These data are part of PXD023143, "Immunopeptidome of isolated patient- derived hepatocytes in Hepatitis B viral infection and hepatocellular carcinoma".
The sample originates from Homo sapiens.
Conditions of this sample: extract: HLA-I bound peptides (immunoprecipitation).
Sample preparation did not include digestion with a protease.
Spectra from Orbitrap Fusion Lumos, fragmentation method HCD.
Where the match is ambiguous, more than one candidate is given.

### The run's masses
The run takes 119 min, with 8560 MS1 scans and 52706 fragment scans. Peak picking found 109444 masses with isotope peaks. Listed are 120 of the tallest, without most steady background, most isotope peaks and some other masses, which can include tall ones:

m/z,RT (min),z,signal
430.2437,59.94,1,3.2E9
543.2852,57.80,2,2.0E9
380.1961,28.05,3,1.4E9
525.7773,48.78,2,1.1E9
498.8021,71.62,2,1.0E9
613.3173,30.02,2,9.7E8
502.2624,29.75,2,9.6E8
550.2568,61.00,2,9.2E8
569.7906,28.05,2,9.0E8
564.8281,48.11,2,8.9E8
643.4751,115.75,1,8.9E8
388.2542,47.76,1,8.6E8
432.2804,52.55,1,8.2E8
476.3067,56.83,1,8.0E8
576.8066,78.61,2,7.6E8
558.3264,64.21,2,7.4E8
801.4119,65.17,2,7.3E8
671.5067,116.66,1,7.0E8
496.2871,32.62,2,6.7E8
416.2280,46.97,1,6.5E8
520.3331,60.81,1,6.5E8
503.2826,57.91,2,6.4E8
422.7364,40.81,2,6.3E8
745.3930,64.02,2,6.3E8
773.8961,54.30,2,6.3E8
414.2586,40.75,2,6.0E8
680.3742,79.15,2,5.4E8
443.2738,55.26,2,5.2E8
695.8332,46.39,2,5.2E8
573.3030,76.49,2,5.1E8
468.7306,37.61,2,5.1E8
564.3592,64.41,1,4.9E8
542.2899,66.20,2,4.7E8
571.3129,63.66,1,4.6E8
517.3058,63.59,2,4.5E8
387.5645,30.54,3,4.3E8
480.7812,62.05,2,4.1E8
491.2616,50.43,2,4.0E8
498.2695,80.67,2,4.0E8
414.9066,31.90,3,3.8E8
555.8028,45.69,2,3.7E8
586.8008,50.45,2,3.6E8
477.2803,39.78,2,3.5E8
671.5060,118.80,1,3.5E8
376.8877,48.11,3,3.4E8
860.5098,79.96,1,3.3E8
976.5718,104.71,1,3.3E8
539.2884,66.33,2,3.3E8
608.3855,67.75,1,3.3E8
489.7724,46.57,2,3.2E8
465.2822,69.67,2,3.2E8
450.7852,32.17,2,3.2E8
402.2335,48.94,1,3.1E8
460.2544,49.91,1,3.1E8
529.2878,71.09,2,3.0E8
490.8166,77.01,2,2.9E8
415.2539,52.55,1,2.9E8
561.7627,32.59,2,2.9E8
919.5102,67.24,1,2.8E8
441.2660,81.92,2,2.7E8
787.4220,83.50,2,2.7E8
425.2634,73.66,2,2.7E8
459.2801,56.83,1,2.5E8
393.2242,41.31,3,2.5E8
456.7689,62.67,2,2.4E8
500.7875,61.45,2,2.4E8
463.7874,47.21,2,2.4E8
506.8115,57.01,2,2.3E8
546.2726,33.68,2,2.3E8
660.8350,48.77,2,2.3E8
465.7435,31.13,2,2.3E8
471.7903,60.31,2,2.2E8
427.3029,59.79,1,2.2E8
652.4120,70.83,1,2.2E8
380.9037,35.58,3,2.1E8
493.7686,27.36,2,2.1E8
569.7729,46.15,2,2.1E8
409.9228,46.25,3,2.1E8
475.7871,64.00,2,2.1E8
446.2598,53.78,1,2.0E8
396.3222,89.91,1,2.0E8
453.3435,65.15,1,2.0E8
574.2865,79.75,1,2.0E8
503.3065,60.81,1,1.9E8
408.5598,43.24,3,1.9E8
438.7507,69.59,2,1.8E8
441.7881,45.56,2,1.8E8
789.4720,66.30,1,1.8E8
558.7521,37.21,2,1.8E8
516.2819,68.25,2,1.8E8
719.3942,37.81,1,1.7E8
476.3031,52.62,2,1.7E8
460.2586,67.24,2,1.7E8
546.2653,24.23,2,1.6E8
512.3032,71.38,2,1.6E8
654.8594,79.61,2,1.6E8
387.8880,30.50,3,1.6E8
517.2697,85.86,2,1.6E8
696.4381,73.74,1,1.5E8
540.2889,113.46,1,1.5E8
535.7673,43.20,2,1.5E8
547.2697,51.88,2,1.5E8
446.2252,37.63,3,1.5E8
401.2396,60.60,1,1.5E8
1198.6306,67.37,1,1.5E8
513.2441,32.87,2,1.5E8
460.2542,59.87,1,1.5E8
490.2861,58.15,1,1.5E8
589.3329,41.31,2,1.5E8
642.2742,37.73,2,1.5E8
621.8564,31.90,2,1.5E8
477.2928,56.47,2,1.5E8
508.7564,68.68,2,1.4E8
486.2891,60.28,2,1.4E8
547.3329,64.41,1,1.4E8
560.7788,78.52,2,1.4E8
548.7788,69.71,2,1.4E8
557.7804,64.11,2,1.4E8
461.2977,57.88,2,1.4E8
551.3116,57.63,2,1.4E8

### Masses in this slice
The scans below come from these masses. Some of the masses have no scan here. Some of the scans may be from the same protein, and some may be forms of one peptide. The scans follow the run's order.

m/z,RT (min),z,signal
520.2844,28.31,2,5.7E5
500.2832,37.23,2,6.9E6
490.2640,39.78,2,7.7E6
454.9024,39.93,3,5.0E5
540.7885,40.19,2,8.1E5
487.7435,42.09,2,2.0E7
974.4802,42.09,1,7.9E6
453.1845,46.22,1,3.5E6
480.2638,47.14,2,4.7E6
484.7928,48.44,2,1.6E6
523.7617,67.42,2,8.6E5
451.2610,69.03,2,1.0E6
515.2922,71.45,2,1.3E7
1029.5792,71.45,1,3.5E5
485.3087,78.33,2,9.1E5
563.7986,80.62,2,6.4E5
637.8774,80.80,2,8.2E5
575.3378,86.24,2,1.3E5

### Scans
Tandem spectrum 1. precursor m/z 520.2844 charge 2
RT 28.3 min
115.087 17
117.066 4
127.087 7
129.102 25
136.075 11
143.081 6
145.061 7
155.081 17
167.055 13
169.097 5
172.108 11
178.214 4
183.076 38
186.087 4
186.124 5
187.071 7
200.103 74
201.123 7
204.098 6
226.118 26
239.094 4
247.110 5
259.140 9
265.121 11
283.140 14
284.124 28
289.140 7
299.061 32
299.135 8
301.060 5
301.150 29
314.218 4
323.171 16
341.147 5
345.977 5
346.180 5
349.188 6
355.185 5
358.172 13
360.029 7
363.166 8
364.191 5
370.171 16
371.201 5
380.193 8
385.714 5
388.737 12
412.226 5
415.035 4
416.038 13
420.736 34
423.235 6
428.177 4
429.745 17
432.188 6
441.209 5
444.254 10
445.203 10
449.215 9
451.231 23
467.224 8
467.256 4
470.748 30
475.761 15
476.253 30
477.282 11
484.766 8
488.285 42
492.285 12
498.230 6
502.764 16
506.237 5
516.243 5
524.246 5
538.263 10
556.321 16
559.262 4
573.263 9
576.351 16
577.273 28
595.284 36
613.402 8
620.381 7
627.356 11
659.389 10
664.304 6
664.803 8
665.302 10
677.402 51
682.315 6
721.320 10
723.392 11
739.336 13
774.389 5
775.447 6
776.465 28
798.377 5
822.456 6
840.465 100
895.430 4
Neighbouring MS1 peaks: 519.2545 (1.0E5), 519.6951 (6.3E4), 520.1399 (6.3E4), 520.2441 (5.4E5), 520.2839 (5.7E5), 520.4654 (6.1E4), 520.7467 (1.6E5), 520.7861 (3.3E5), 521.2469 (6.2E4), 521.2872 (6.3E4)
Match: AQYGKKVM(ox)V [99%]
Peak annotations: y7 = 840.465; b2 = 200.103; y6 = 677.402; precursor-CH4SO²⁺ = 488.285; b2-NH3 = 183.076; y7²⁺ = 420.736; y8-NH3²⁺ = 476.253; y7-CH4SO = 776.465; y7-CH4SO²⁺ = 388.737; y4 = 492.285; YGKK internal = 477.282; a2 = 172.108; y2 = 265.121; Y immonium = 136.075; y6-CH4SO = 613.402; y8²⁺ = 484.766; b3 = 363.166; y5 = 620.381; y2-CH4SO = 201.123; b7 = 775.447; YGK internal = 349.188; y3-H2O = 346.180; y3 = 364.191; y2-H2O = 247.110; y7-NH3²⁺ = 412.226; GKK internal = 314.218

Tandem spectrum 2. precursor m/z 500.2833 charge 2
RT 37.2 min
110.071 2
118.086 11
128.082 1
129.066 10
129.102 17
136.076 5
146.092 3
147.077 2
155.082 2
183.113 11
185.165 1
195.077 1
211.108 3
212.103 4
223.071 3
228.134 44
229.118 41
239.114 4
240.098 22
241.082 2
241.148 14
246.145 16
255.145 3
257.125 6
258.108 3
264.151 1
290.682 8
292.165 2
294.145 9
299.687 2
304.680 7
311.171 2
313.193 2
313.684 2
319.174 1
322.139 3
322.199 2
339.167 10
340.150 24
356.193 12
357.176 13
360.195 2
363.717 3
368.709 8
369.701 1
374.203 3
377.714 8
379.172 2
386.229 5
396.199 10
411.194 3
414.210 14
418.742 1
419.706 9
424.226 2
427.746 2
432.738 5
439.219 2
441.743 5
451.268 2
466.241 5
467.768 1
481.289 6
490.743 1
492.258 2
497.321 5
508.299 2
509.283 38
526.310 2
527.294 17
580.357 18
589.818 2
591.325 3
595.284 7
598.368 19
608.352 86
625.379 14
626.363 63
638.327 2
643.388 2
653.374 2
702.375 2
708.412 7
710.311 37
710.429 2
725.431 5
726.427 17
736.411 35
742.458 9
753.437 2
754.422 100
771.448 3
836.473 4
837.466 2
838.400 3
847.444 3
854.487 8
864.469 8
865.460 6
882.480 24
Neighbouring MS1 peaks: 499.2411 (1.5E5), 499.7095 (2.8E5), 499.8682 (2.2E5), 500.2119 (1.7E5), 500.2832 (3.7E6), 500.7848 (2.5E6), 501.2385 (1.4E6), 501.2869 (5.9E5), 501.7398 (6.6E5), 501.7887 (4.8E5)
Match: EQRIVQQV [99%]
Peak annotations: b6 = 754.422; b5-H2O = 608.352; b5 = 626.363; y2-H2O = 228.134; y2-NH3 = 229.118; b4-H2O = 509.283; b6-H2O = 736.411; b7 = 882.480; b2-H2O = 240.098; a5 = 598.368; a6 = 726.427; b4 = 527.294; y2 = 246.145; b3 = 414.210; y3-NH3 = 357.176; y3-H2O = 356.193; y1 = 118.086; b3-H2O = 396.199; y6 = 742.458; b6²⁺ = 377.714; b7-H2O = 864.469; a7 = 854.487; b6-H2O²⁺ = 368.709; b5-H2O²⁺ = 304.680; QQ internal = 257.125; b7-NH3 = 865.460; y6-NH3 = 725.431; b7²⁺ = 441.743; b7-H2O²⁺ = 432.738; QRIV internal = 497.321; b4-H2O²⁺ = 255.145; b2 = 258.108; y3 = 374.203; b2-NH3 = 241.082; b5²⁺ = 313.684; b4²⁺ = 264.151

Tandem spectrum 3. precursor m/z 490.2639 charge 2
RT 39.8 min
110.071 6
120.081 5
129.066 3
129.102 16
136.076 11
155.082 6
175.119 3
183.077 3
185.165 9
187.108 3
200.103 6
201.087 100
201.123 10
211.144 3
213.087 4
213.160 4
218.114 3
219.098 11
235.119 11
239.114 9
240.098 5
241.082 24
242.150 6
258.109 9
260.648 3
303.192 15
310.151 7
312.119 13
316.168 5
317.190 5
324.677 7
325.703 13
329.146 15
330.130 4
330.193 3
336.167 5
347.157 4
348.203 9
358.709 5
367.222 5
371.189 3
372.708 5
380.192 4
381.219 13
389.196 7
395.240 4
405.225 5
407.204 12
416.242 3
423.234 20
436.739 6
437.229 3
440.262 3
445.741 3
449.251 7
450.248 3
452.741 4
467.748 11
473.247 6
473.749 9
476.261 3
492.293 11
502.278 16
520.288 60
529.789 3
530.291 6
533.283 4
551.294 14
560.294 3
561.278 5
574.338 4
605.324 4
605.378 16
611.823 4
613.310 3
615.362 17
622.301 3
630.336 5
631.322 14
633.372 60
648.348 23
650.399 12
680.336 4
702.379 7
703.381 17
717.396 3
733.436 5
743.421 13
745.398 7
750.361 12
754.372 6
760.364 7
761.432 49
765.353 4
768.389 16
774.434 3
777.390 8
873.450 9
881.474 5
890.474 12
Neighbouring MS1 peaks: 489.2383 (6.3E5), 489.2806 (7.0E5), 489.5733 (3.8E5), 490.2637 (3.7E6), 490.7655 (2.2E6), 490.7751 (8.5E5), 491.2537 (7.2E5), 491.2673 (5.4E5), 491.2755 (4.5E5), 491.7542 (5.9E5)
Match: LPHTAIQEA [99%]
Peak annotations: y2-H2O = 201.087; b5 = 520.288; b6 = 633.372; b7 = 761.432; PHTAIQ internal = 648.348; HTAI internal = 423.234; b6-H2O = 615.362; b5-H2O = 502.278; a6 = 605.378; y3-H2O = 329.146; b7²⁺ = 381.219; b7-H2O = 743.421; b8 = 890.474; PHTA internal = 407.204; PH internal = 235.119; y2 = 219.098; a5 = 492.293; QE internal = 258.109; HT internal = 239.114; b8-NH3 = 873.450; b3 = 348.203; HTA internal = 310.151; b4 = 449.251; H immonium = 110.071; IQ internal = 242.150; b8-H2O²⁺ = 436.739; b7-NH3²⁺ = 372.708; a7 = 733.436; b6²⁺ = 317.190; QE-H2O internal = 240.098; PHT internal = 336.167; y3-NH3 = 330.130; y3 = 347.157; b3-H2O = 330.193; b5²⁺ = 260.648; b2 = 211.144; b8-NH3²⁺ = 437.229; b8²⁺ = 445.741

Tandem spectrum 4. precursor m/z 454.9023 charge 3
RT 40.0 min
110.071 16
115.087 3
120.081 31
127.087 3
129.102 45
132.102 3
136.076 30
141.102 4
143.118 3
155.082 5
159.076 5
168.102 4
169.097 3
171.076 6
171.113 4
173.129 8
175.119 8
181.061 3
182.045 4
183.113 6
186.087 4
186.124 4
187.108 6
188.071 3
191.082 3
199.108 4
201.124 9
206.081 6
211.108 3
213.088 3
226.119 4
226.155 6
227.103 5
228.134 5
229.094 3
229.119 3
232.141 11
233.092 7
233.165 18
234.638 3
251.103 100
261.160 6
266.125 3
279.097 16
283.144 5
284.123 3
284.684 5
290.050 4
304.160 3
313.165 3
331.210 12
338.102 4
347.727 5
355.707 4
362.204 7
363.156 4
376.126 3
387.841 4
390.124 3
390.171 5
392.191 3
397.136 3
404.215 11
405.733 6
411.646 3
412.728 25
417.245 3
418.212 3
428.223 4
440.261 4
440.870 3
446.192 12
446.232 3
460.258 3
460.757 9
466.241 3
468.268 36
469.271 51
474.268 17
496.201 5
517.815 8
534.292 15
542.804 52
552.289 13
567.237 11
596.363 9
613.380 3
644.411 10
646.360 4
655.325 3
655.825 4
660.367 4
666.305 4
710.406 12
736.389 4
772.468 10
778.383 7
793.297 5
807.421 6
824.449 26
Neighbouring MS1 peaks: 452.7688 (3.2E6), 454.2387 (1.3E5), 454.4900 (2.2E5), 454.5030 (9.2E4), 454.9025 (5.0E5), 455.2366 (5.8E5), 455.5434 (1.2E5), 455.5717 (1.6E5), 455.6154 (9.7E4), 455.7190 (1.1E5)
Match: DYFLNNKHVGR [99%]
Peak annotations: a2 = 251.103; y9²⁺ = 542.804; y8²⁺ = 469.271; y4 = 468.268; F immonium = 120.081; Y immonium = 136.076; y7 = 824.449; y7²⁺ = 412.728; FL-CO internal = 233.165; b2 = 279.097; H immonium = 110.071; y9-NH3²⁺ = 534.292; y6 = 710.406; y3 = 331.210; y2 = 232.141; y7-NH3²⁺ = 404.215; y8-NH3²⁺ = 460.757; y5 = 596.363; y1 = 175.119; y9³⁺ = 362.204; y7-NH3 = 807.421; FL internal = 261.160; LN internal = 228.134; y6²⁺ = 355.707; NN internal = 229.094; y4²⁺ = 234.638

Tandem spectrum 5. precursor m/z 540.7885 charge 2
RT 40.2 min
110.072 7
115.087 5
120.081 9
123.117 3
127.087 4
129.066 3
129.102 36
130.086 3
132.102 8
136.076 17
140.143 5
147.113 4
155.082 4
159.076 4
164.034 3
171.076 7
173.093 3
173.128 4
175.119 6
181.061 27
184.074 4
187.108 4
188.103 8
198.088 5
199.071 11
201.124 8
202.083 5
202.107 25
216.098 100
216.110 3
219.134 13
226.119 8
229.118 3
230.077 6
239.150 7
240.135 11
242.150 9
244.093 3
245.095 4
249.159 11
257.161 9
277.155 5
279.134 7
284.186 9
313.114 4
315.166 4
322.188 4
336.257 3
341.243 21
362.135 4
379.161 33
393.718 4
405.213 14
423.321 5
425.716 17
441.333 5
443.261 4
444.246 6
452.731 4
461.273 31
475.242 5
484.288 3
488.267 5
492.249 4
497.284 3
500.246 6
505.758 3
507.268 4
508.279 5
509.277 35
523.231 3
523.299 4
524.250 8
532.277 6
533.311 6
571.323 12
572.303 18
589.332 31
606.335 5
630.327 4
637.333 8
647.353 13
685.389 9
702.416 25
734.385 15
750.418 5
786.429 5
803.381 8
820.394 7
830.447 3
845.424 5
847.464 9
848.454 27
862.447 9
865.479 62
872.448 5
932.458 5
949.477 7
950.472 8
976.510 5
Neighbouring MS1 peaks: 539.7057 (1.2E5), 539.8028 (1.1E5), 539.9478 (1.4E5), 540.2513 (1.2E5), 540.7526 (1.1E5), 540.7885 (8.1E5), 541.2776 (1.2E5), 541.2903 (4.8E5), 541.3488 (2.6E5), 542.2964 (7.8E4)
Match: SQYLQKNSI [99%]
Peak annotations: b2 = 216.098; y7 = 865.479; b3 = 379.161; y4 = 461.273; y5 = 589.332; y7-NH3 = 848.454; y6 = 702.416; y5-NH3 = 572.303; Y immonium = 136.076; QYL internal = 405.213; y2 = 219.134; y5-H2O = 571.323; YL-CO internal = 249.159; b2-NH3 = 199.071; b7 = 862.447; LQ internal = 242.150; y6-NH3 = 685.389; QK internal = 257.161; y7-H2O = 847.464; a2 = 188.103; y2-H2O = 201.124; y1 = 132.102; b8 = 949.477; precursor-NH3²⁺ = 532.277; YLQK internal = 533.311; y4-NH3 = 444.246; y8-NH3 = 976.510; b8-NH3 = 932.458; YL internal = 277.155; b8²⁺ = 475.242; b2-H2O = 198.088; NS internal = 202.083; b7-NH3 = 845.424; y8-H2O²⁺ = 488.267; b3-NH3 = 362.135; b4 = 492.249; NS-H2O internal = 184.074; y4-H2O = 443.261; y3-H2O = 315.166; LQKN internal = 484.288

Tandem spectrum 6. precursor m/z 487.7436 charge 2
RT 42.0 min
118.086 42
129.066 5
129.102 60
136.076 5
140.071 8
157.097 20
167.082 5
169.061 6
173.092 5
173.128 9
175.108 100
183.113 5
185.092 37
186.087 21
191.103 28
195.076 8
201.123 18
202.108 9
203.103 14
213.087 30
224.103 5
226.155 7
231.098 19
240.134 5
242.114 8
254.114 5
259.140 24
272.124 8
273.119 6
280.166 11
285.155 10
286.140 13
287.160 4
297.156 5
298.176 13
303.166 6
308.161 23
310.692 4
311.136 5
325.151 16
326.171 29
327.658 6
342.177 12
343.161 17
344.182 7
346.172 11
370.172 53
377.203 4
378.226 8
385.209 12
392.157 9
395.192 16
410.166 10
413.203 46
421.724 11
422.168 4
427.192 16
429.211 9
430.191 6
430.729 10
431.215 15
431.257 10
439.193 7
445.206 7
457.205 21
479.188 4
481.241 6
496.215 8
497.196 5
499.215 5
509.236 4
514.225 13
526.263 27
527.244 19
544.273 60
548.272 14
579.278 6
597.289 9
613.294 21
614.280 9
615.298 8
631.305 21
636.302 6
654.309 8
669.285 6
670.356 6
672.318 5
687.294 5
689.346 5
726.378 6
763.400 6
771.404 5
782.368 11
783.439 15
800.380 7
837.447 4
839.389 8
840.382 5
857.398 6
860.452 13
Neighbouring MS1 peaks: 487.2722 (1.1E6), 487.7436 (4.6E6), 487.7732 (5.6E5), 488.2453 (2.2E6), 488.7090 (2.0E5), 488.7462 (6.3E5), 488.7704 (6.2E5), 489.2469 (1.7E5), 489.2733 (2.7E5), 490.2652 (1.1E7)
Match: ETISPSGQGV [99%]
Peak annotations: y2 = 175.108; y6 = 544.273; PSGQ internal = 370.172; b4-H2O = 413.203; y1 = 118.086; SP internal = 185.092; b2-H2O = 213.087; b3-H2O = 326.171; y6-H2O = 526.263; y7 = 631.305; GQ internal = 186.087; y7-H2O = 613.294; y2-H2O = 157.097; b2 = 231.098; y6-NH3 = 527.244; IS internal = 201.123; y4-NH3 = 343.161; PSGQG internal = 427.192; b4 = 431.215; a2 = 203.103; ISP internal = 298.176; y3-NH3 = 286.140; ISPS internal = 385.209; y4-H2O = 342.177; ISP-H2O internal = 280.166; b8-H2O = 782.368; y3-H2O = 285.155; IS-CO internal = 173.128; b6-H2O = 597.289; y5-H2O = 429.211; y7-NH3 = 614.280; b7-H2O = 654.309; b6 = 615.298; b9-H2O = 839.389; PSG internal = 242.114; SPS internal = 272.124; b3 = 344.182; b8 = 800.380; y5-NH3 = 430.191; b9 = 857.398; SGQ internal = 273.119; y3 = 303.166; y8-H2O = 726.378; b9-NH3 = 840.382; b7 = 672.318; PSG-H2O internal = 224.103; IS-H2O internal = 183.113; SP-H2O internal = 167.082; SPS-H2O internal = 254.114
Likely also present: LPKSPPYTA, charge 2, m/z 487.27; its peaks: y2 = 191.103; y5 = 548.272; y7 = 763.400; b7 = 783.439; y8 = 860.452

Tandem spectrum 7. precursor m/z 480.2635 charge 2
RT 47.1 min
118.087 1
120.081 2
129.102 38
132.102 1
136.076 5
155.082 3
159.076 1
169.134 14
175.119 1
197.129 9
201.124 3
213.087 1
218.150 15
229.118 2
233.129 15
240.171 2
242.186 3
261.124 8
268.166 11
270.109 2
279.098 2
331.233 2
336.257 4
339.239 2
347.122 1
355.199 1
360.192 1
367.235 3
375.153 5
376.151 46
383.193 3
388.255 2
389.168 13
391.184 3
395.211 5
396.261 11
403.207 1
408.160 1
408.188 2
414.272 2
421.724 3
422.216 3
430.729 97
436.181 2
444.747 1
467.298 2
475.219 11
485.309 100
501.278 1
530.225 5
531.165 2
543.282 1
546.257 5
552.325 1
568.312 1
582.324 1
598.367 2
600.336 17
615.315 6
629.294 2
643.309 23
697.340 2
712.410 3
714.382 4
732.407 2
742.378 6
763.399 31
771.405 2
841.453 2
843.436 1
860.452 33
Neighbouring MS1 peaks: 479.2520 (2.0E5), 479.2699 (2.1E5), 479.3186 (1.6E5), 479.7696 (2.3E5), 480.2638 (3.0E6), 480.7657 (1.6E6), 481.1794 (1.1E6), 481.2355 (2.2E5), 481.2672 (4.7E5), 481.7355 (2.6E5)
Match: VPYDPGLKA [99%]
Peak annotations: y5 = 485.309; y8²⁺ = 430.729; PYD internal = 376.151; y8 = 860.452; y7 = 763.399; PYDPGL internal = 643.309; y6 = 600.336; PY-CO internal = 233.129; y2 = 218.150; a2 = 169.134; PGLK internal = 396.261; b4 = 475.219; PGL internal = 268.166; b2 = 197.129; PY internal = 261.124; b7 = 742.378; Y immonium = 136.076; PYDPG internal = 530.225; a7 = 714.382; PG internal = 155.082; LK internal = 242.186; y8-H2O²⁺ = 421.724; y2-NH3 = 201.124; DPGL internal = 383.193; y8-NH3²⁺ = 422.216; y3 = 331.233; y4 = 388.255; b6 = 629.294; DPG internal = 270.109; YD internal = 279.098; b3 = 360.192; DP internal = 213.087; y6-H2O = 582.324

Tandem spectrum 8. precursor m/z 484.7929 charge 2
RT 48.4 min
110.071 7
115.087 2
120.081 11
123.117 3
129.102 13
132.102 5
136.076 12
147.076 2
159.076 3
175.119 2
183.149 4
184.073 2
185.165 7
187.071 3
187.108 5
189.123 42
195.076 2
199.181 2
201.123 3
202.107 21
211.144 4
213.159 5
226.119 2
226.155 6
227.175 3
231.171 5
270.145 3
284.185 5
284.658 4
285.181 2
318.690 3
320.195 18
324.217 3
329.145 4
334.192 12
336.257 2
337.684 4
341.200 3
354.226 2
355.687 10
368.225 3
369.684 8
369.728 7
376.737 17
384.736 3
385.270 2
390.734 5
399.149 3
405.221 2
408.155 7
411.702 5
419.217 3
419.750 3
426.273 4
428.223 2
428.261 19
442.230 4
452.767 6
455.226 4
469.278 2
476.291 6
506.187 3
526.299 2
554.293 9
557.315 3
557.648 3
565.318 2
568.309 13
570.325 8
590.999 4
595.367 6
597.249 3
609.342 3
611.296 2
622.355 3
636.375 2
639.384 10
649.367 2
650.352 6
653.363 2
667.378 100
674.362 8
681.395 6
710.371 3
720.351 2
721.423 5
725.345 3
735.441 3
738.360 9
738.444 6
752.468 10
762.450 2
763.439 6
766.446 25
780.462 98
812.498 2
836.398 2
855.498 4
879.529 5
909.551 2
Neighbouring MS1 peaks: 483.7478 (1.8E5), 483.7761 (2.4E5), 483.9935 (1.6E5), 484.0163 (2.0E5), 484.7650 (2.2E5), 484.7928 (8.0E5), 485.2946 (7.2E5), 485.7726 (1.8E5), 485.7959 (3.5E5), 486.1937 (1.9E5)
Match: LPKNDVIVA [90%]
Peak annotations: b6 = 667.378; b7 = 780.462; y2 = 189.123; b5 = 568.309; b6²⁺ = 334.192; a7 = 752.468; a6 = 639.384; PKNDV internal = 554.293; VI-CO internal = 185.165; b7-NH3 = 763.439; PK internal = 226.155; b6-NH3 = 650.352; b8 = 879.529; VI internal = 213.159; b7²⁺ = 390.734; y8 = 855.498; PKND internal = 455.226; NDV internal = 329.145; b5²⁺ = 284.658; NDVI internal = 442.230; a2 = 183.149; b2 = 211.144; b6-H2O = 649.367; b7-H2O = 762.450

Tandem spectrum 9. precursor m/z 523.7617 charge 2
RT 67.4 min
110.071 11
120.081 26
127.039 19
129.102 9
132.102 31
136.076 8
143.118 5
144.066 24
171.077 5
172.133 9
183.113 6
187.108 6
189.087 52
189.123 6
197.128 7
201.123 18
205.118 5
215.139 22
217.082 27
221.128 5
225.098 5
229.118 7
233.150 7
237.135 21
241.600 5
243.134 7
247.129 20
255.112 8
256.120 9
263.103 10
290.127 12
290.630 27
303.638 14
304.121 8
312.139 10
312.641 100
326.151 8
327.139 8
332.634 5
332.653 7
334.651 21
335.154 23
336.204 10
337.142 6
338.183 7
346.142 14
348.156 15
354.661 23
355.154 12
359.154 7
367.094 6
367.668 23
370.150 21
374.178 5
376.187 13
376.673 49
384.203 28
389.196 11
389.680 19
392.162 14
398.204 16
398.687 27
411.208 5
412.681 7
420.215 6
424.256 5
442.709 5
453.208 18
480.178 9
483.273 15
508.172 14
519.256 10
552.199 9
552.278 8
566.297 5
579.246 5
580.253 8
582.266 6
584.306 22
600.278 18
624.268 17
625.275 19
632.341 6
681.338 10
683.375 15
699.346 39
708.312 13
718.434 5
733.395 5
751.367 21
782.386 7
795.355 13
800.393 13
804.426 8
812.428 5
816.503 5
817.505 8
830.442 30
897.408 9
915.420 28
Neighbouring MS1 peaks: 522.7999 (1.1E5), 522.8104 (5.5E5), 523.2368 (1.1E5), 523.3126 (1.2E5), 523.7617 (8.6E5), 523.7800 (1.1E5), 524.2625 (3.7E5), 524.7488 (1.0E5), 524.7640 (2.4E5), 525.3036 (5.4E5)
Match: DTFVHVTDL [99%]
Peak annotations: a2 = 189.087; b6 = 699.346; y1 = 132.102; y7 = 830.442; FVH internal = 384.203; b8 = 915.420; b2 = 217.082; F immonium = 120.081; y5 = 584.306; y2 = 247.129; b5 = 600.278; HVTD internal = 453.208; FVHV internal = 483.273; y6 = 683.375; b3-H2O = 346.142; b7 = 800.393; H immonium = 110.071; b6-H2O = 681.338; VHV internal = 336.204; b8-H2O = 897.408; b7-H2O = 782.386; y2-H2O = 229.118; HVT internal = 338.183; b5-H2O = 582.266; y7-H2O = 812.428; y5-H2O = 566.297

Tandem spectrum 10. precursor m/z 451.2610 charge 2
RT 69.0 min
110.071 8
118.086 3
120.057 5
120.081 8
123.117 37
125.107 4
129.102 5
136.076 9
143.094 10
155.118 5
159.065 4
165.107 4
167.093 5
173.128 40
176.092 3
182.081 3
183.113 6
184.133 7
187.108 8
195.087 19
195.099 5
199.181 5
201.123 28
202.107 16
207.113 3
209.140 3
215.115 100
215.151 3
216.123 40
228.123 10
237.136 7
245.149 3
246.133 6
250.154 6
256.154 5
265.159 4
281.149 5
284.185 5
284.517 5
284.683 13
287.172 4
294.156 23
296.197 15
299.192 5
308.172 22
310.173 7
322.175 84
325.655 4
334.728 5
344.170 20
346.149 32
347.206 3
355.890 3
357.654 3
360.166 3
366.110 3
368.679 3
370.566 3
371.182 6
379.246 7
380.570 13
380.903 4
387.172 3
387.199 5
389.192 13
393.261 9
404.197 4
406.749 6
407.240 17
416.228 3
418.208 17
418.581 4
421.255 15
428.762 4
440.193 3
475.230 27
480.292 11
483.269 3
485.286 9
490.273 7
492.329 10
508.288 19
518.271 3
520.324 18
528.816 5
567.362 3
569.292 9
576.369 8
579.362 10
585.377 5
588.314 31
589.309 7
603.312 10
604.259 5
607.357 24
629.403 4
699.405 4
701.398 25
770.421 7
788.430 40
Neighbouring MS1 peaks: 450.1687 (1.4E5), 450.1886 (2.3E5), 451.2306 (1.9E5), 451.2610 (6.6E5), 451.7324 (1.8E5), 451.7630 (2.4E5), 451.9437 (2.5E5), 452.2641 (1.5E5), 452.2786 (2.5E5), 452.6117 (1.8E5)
Match: LSLLGHVY [99%]
Peak annotations: a2 = 173.128; y7 = 788.430; y5 = 588.314; b2 = 201.123; y4 = 475.230; y6 = 701.398; GHV internal = 294.156; LGH internal = 308.172; LGHV internal = 407.240; y3 = 418.208; b3-H2O = 296.197; LLGH internal = 421.255; Y immonium = 136.076; H immonium = 110.071; y7-H2O = 770.421; b2-H2O = 183.113; y2 = 281.149; y1 = 182.081

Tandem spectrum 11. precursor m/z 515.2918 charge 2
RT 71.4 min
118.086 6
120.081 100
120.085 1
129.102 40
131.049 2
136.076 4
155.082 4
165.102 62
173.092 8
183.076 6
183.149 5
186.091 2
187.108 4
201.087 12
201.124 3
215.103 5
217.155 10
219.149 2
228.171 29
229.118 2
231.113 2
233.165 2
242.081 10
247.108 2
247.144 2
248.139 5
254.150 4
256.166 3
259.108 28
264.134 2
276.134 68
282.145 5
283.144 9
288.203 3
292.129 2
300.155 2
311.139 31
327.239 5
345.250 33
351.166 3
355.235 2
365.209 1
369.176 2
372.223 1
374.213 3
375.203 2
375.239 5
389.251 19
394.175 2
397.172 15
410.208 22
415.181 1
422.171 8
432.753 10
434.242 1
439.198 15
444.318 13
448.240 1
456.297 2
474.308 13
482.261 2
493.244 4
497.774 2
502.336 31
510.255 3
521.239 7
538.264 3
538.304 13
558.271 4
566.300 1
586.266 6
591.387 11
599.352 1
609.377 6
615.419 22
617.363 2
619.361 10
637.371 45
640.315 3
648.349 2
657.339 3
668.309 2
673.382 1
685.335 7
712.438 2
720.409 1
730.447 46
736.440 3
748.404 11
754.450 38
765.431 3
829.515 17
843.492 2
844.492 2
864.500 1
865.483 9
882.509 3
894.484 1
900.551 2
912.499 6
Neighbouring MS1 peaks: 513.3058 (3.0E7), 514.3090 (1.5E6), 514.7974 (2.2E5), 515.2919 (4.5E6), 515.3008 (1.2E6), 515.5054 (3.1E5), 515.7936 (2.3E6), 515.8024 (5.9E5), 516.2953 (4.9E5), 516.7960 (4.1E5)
Match: FQYFVKVV [99%]
Peak annotations: F immonium = 120.081; b2 = 276.134; y6 = 754.450; y3 = 345.250; b2-NH3 = 259.108; YFV internal = 410.208; b3 = 439.198; YFVK internal = 538.304; y4 = 444.318; FVKV internal = 474.308; y5 = 591.387; y2 = 217.155; y7-NH3 = 865.483; b3-NH3 = 422.171; b5 = 685.335; y1 = 118.086; b4 = 586.266; b7 = 912.499; FVK internal = 375.239; a2 = 248.139; y3-H2O = 327.239; Y immonium = 136.076; a4 = 558.271; y7 = 882.509; a5 = 657.339; QYFV internal = 538.264; b5-NH3 = 668.309; b7-NH3²⁺ = 448.240; b7-H2O = 894.484
Likely also present: EAVDLITRL, charge 2, m/z 515.30; its peaks: b2 = 201.087; y2 = 288.203; b3 = 300.155; y3 = 389.251; b4 = 415.181; y4 = 502.336; y5 = 615.419; y6 = 730.447; y7 = 829.515; y8 = 900.551

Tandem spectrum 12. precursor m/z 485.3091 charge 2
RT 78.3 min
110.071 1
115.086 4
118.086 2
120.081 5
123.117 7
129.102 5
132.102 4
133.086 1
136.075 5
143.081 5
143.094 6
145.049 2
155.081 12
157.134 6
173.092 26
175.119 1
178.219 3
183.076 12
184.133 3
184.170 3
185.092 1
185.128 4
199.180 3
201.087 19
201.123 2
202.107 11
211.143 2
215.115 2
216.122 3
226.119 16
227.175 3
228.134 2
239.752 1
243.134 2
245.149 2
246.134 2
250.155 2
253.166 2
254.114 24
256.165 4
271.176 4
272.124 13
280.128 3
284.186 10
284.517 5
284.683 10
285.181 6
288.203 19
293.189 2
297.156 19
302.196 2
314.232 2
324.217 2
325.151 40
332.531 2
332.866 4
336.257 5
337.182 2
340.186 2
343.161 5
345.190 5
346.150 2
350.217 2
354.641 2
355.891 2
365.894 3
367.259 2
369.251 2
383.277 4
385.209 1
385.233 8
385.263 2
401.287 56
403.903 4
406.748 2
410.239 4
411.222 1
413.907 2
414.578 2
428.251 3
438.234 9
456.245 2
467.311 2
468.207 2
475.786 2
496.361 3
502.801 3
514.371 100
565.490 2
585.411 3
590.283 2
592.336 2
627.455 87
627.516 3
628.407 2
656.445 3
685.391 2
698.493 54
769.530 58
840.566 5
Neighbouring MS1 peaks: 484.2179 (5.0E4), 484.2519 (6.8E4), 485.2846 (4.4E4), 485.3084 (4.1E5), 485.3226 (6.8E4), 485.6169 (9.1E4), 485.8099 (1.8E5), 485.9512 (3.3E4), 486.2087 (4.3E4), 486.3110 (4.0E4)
Match: EAAALLIRL [99%]
Peak annotations: y4 = 514.371; y5 = 627.455; y7 = 769.530; y3 = 401.287; y6 = 698.493; b4-H2O = 325.151; a2 = 173.092; b3-H2O = 254.114; b2 = 201.087; y2 = 288.203; b3 = 272.124; b2-H2O = 183.076; b5-H2O = 438.234; AL-CO internal = 157.134; b4 = 343.161; y8 = 840.566; AA internal = 143.081; AA-CO internal = 115.086; AAL internal = 256.165; y1 = 132.102; y3-H2O = 383.277; y2-NH3 = 271.176; AL internal = 185.128; LL internal = 227.175; LL-CO internal = 199.180; a5 = 428.251; y4-H2O = 496.361; b5 = 456.245; AALL internal = 369.251; y5²⁺ = 314.232

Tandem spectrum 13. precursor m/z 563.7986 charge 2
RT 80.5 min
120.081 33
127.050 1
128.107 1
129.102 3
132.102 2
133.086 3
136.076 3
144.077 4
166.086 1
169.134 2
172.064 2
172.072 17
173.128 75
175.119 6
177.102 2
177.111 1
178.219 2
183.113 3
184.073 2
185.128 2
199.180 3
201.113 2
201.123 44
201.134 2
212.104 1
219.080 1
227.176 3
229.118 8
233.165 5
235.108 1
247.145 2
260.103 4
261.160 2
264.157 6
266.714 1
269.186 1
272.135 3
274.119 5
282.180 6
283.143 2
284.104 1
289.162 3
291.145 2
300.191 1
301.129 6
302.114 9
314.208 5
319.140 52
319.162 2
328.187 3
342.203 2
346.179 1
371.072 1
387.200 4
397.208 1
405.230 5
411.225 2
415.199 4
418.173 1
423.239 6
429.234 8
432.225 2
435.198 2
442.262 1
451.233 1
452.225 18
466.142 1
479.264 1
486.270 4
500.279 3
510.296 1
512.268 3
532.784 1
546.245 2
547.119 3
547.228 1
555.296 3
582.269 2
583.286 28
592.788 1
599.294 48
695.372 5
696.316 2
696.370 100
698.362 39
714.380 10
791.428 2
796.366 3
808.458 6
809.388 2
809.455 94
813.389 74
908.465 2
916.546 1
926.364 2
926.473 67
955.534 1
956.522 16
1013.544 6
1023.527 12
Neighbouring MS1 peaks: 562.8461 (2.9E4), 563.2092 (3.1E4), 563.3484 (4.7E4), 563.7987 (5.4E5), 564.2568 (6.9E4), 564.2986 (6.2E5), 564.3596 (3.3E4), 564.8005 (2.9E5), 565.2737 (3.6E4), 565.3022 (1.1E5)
Match: SLLDVFYNR [99%]
Peak annotations: a2 = 173.128; y6 = 813.389; y7 = 926.473; y4 = 599.294; b2 = 201.123; y5 = 698.362; F immonium = 120.081; y3 = 452.225; b4 = 429.234; LD internal = 229.118; y1 = 175.119; b3 = 314.208; y2 = 289.162; Y immonium = 136.076; LL-CO internal = 199.180; y6-NH3 = 796.366; LDV internal = 328.187; LL internal = 227.176; b2-H2O = 183.113; y2-NH3 = 272.135; y7-H2O = 908.465; y3-NH3 = 435.198; LLD internal = 342.203; b4-H2O = 411.225; y4-NH3 = 582.269; VF internal = 247.145; b5-H2O = 510.296

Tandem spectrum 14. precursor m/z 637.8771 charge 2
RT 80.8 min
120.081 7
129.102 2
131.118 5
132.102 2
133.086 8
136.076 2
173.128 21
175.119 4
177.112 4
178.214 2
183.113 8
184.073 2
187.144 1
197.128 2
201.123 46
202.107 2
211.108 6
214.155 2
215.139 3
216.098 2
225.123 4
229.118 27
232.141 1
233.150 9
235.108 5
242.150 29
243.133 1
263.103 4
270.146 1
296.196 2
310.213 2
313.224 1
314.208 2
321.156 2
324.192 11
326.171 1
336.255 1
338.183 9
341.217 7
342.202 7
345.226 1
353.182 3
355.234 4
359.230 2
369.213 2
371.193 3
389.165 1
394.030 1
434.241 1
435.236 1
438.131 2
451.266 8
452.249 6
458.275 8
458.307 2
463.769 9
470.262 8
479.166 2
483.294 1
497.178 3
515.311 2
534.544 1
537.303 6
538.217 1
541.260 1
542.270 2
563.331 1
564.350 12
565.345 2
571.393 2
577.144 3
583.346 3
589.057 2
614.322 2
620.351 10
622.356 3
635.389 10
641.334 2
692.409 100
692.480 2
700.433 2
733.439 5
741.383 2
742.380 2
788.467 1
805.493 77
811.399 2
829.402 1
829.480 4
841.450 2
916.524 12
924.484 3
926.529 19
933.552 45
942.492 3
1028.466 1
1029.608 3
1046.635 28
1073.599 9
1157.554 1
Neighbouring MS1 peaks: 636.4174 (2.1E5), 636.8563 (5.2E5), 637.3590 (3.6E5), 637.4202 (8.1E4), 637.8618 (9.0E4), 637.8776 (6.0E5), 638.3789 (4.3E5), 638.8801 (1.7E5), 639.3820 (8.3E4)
Match: EVLQLGALIYR [99%]
Peak annotations: y6 = 692.409; y7 = 805.493; a2 = 201.123; y8 = 933.552; LQ internal = 242.150; y9 = 1046.635; b2 = 229.118; y4 = 564.350; y8-NH3 = 916.524; b3-H2O = 324.192; y5 = 635.389; y2 = 338.183; b4 = 470.262; y3 = 451.266; VLQ internal = 341.217; b3 = 342.202; b4-H2O = 452.249; b2-H2O = 211.108; y1 = 175.119; LQL internal = 355.234; b5 = 583.346; b6-H2O = 622.356; y9-NH3 = 1029.608; Y immonium = 136.076; y9-NH3²⁺ = 515.311; a3 = 314.208; LQ-CO internal = 214.155; y2-NH3 = 321.156; y7-NH3 = 788.467; y3-NH3 = 434.241

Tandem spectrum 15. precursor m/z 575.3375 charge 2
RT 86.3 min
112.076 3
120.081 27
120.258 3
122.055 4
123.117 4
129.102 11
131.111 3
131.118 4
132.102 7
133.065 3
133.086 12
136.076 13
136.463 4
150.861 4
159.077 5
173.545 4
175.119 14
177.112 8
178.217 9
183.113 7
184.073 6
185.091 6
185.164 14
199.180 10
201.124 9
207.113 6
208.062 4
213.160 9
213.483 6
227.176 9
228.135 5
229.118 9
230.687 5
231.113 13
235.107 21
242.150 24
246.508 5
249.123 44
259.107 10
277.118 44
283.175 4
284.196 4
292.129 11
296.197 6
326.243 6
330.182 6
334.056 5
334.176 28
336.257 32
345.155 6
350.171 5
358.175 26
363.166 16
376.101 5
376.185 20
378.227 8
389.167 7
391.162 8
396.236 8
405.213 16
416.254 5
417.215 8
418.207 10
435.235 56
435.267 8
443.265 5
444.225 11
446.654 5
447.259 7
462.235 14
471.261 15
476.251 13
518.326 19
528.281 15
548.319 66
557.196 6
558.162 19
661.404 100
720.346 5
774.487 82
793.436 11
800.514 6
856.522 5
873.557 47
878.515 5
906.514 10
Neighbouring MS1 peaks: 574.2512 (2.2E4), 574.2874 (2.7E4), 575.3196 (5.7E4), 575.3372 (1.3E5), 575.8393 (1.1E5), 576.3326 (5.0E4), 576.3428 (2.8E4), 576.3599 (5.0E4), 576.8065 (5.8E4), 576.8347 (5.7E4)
Match: EFVLLLPYR [99%]
Peak annotations: y5 = 661.404; y6 = 774.487; y4 = 548.319; y3 = 435.235; y7 = 873.557; a2 = 249.123; b2 = 277.118; F immonium = 120.081; b3-H2O = 358.175; b3 = 376.185; b4-H2O = 471.261; VL-CO internal = 185.164; y1 = 175.119; Y immonium = 136.076; b2-H2O = 259.107; LL-CO internal = 199.180; y3-NH3 = 418.207; LL internal = 227.176; VL internal = 213.160; VLL internal = 326.243; y7-NH3 = 856.522

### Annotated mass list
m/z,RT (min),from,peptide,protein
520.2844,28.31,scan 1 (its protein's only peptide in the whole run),AQYGKKVM(ox)V,TXNRD1 (rests on one peptide)
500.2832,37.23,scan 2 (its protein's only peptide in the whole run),EQRIVQQV,SLC30A5 (rests on one peptide)
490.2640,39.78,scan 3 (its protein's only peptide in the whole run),LPHTAIQEA,PLEKHM2 (rests on one peptide)
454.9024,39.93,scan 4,DYFLNNKHVGR,TUBGCP6
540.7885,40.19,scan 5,SQYLQKNSI,TRAPPC8
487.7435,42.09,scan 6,ETISPSGQGV,F8A1
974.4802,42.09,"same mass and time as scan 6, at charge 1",ETISPSGQGV,F8A1
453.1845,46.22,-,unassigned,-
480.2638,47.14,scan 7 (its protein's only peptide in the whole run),VPYDPGLKA,PIK3CG (rests on one peptide)
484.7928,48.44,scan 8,LPKNDVIVA,MYO7A
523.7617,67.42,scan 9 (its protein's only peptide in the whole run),DTFVHVTDL,RPS14 (rests on one peptide)
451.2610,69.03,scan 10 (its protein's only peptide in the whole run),LSLLGHVY,CDC27 (rests on one peptide)
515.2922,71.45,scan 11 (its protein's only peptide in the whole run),FQYFVKVV,ERGIC3 (rests on one peptide)
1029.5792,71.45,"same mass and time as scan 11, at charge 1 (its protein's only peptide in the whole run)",FQYFVKVV,ERGIC3 (rests on one peptide)
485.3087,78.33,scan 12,EAAALLIRL,TRAPPC8
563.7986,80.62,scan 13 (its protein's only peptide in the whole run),SLLDVFYNR,TCAIM (rests on one peptide)
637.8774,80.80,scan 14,EVLQLGALIYR,MYO7A
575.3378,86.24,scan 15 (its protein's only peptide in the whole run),EFVLLLPYR,DNAJC22 (rests on one peptide)

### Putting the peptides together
- Scans 5 and 12: 2 peptides of Trafficking protein particle complex subunit 8 (TRAPPC8, Q9Y2L5). These scans cover residues 246-254 and 521-529 of its 1435 residues.
- Scans 8 and 14: 2 peptides of Unconventional myosin-VIIa (MYO7A, Q13402). These scans cover residues 1484-1492 and 2033-2043 of its 2215 residues.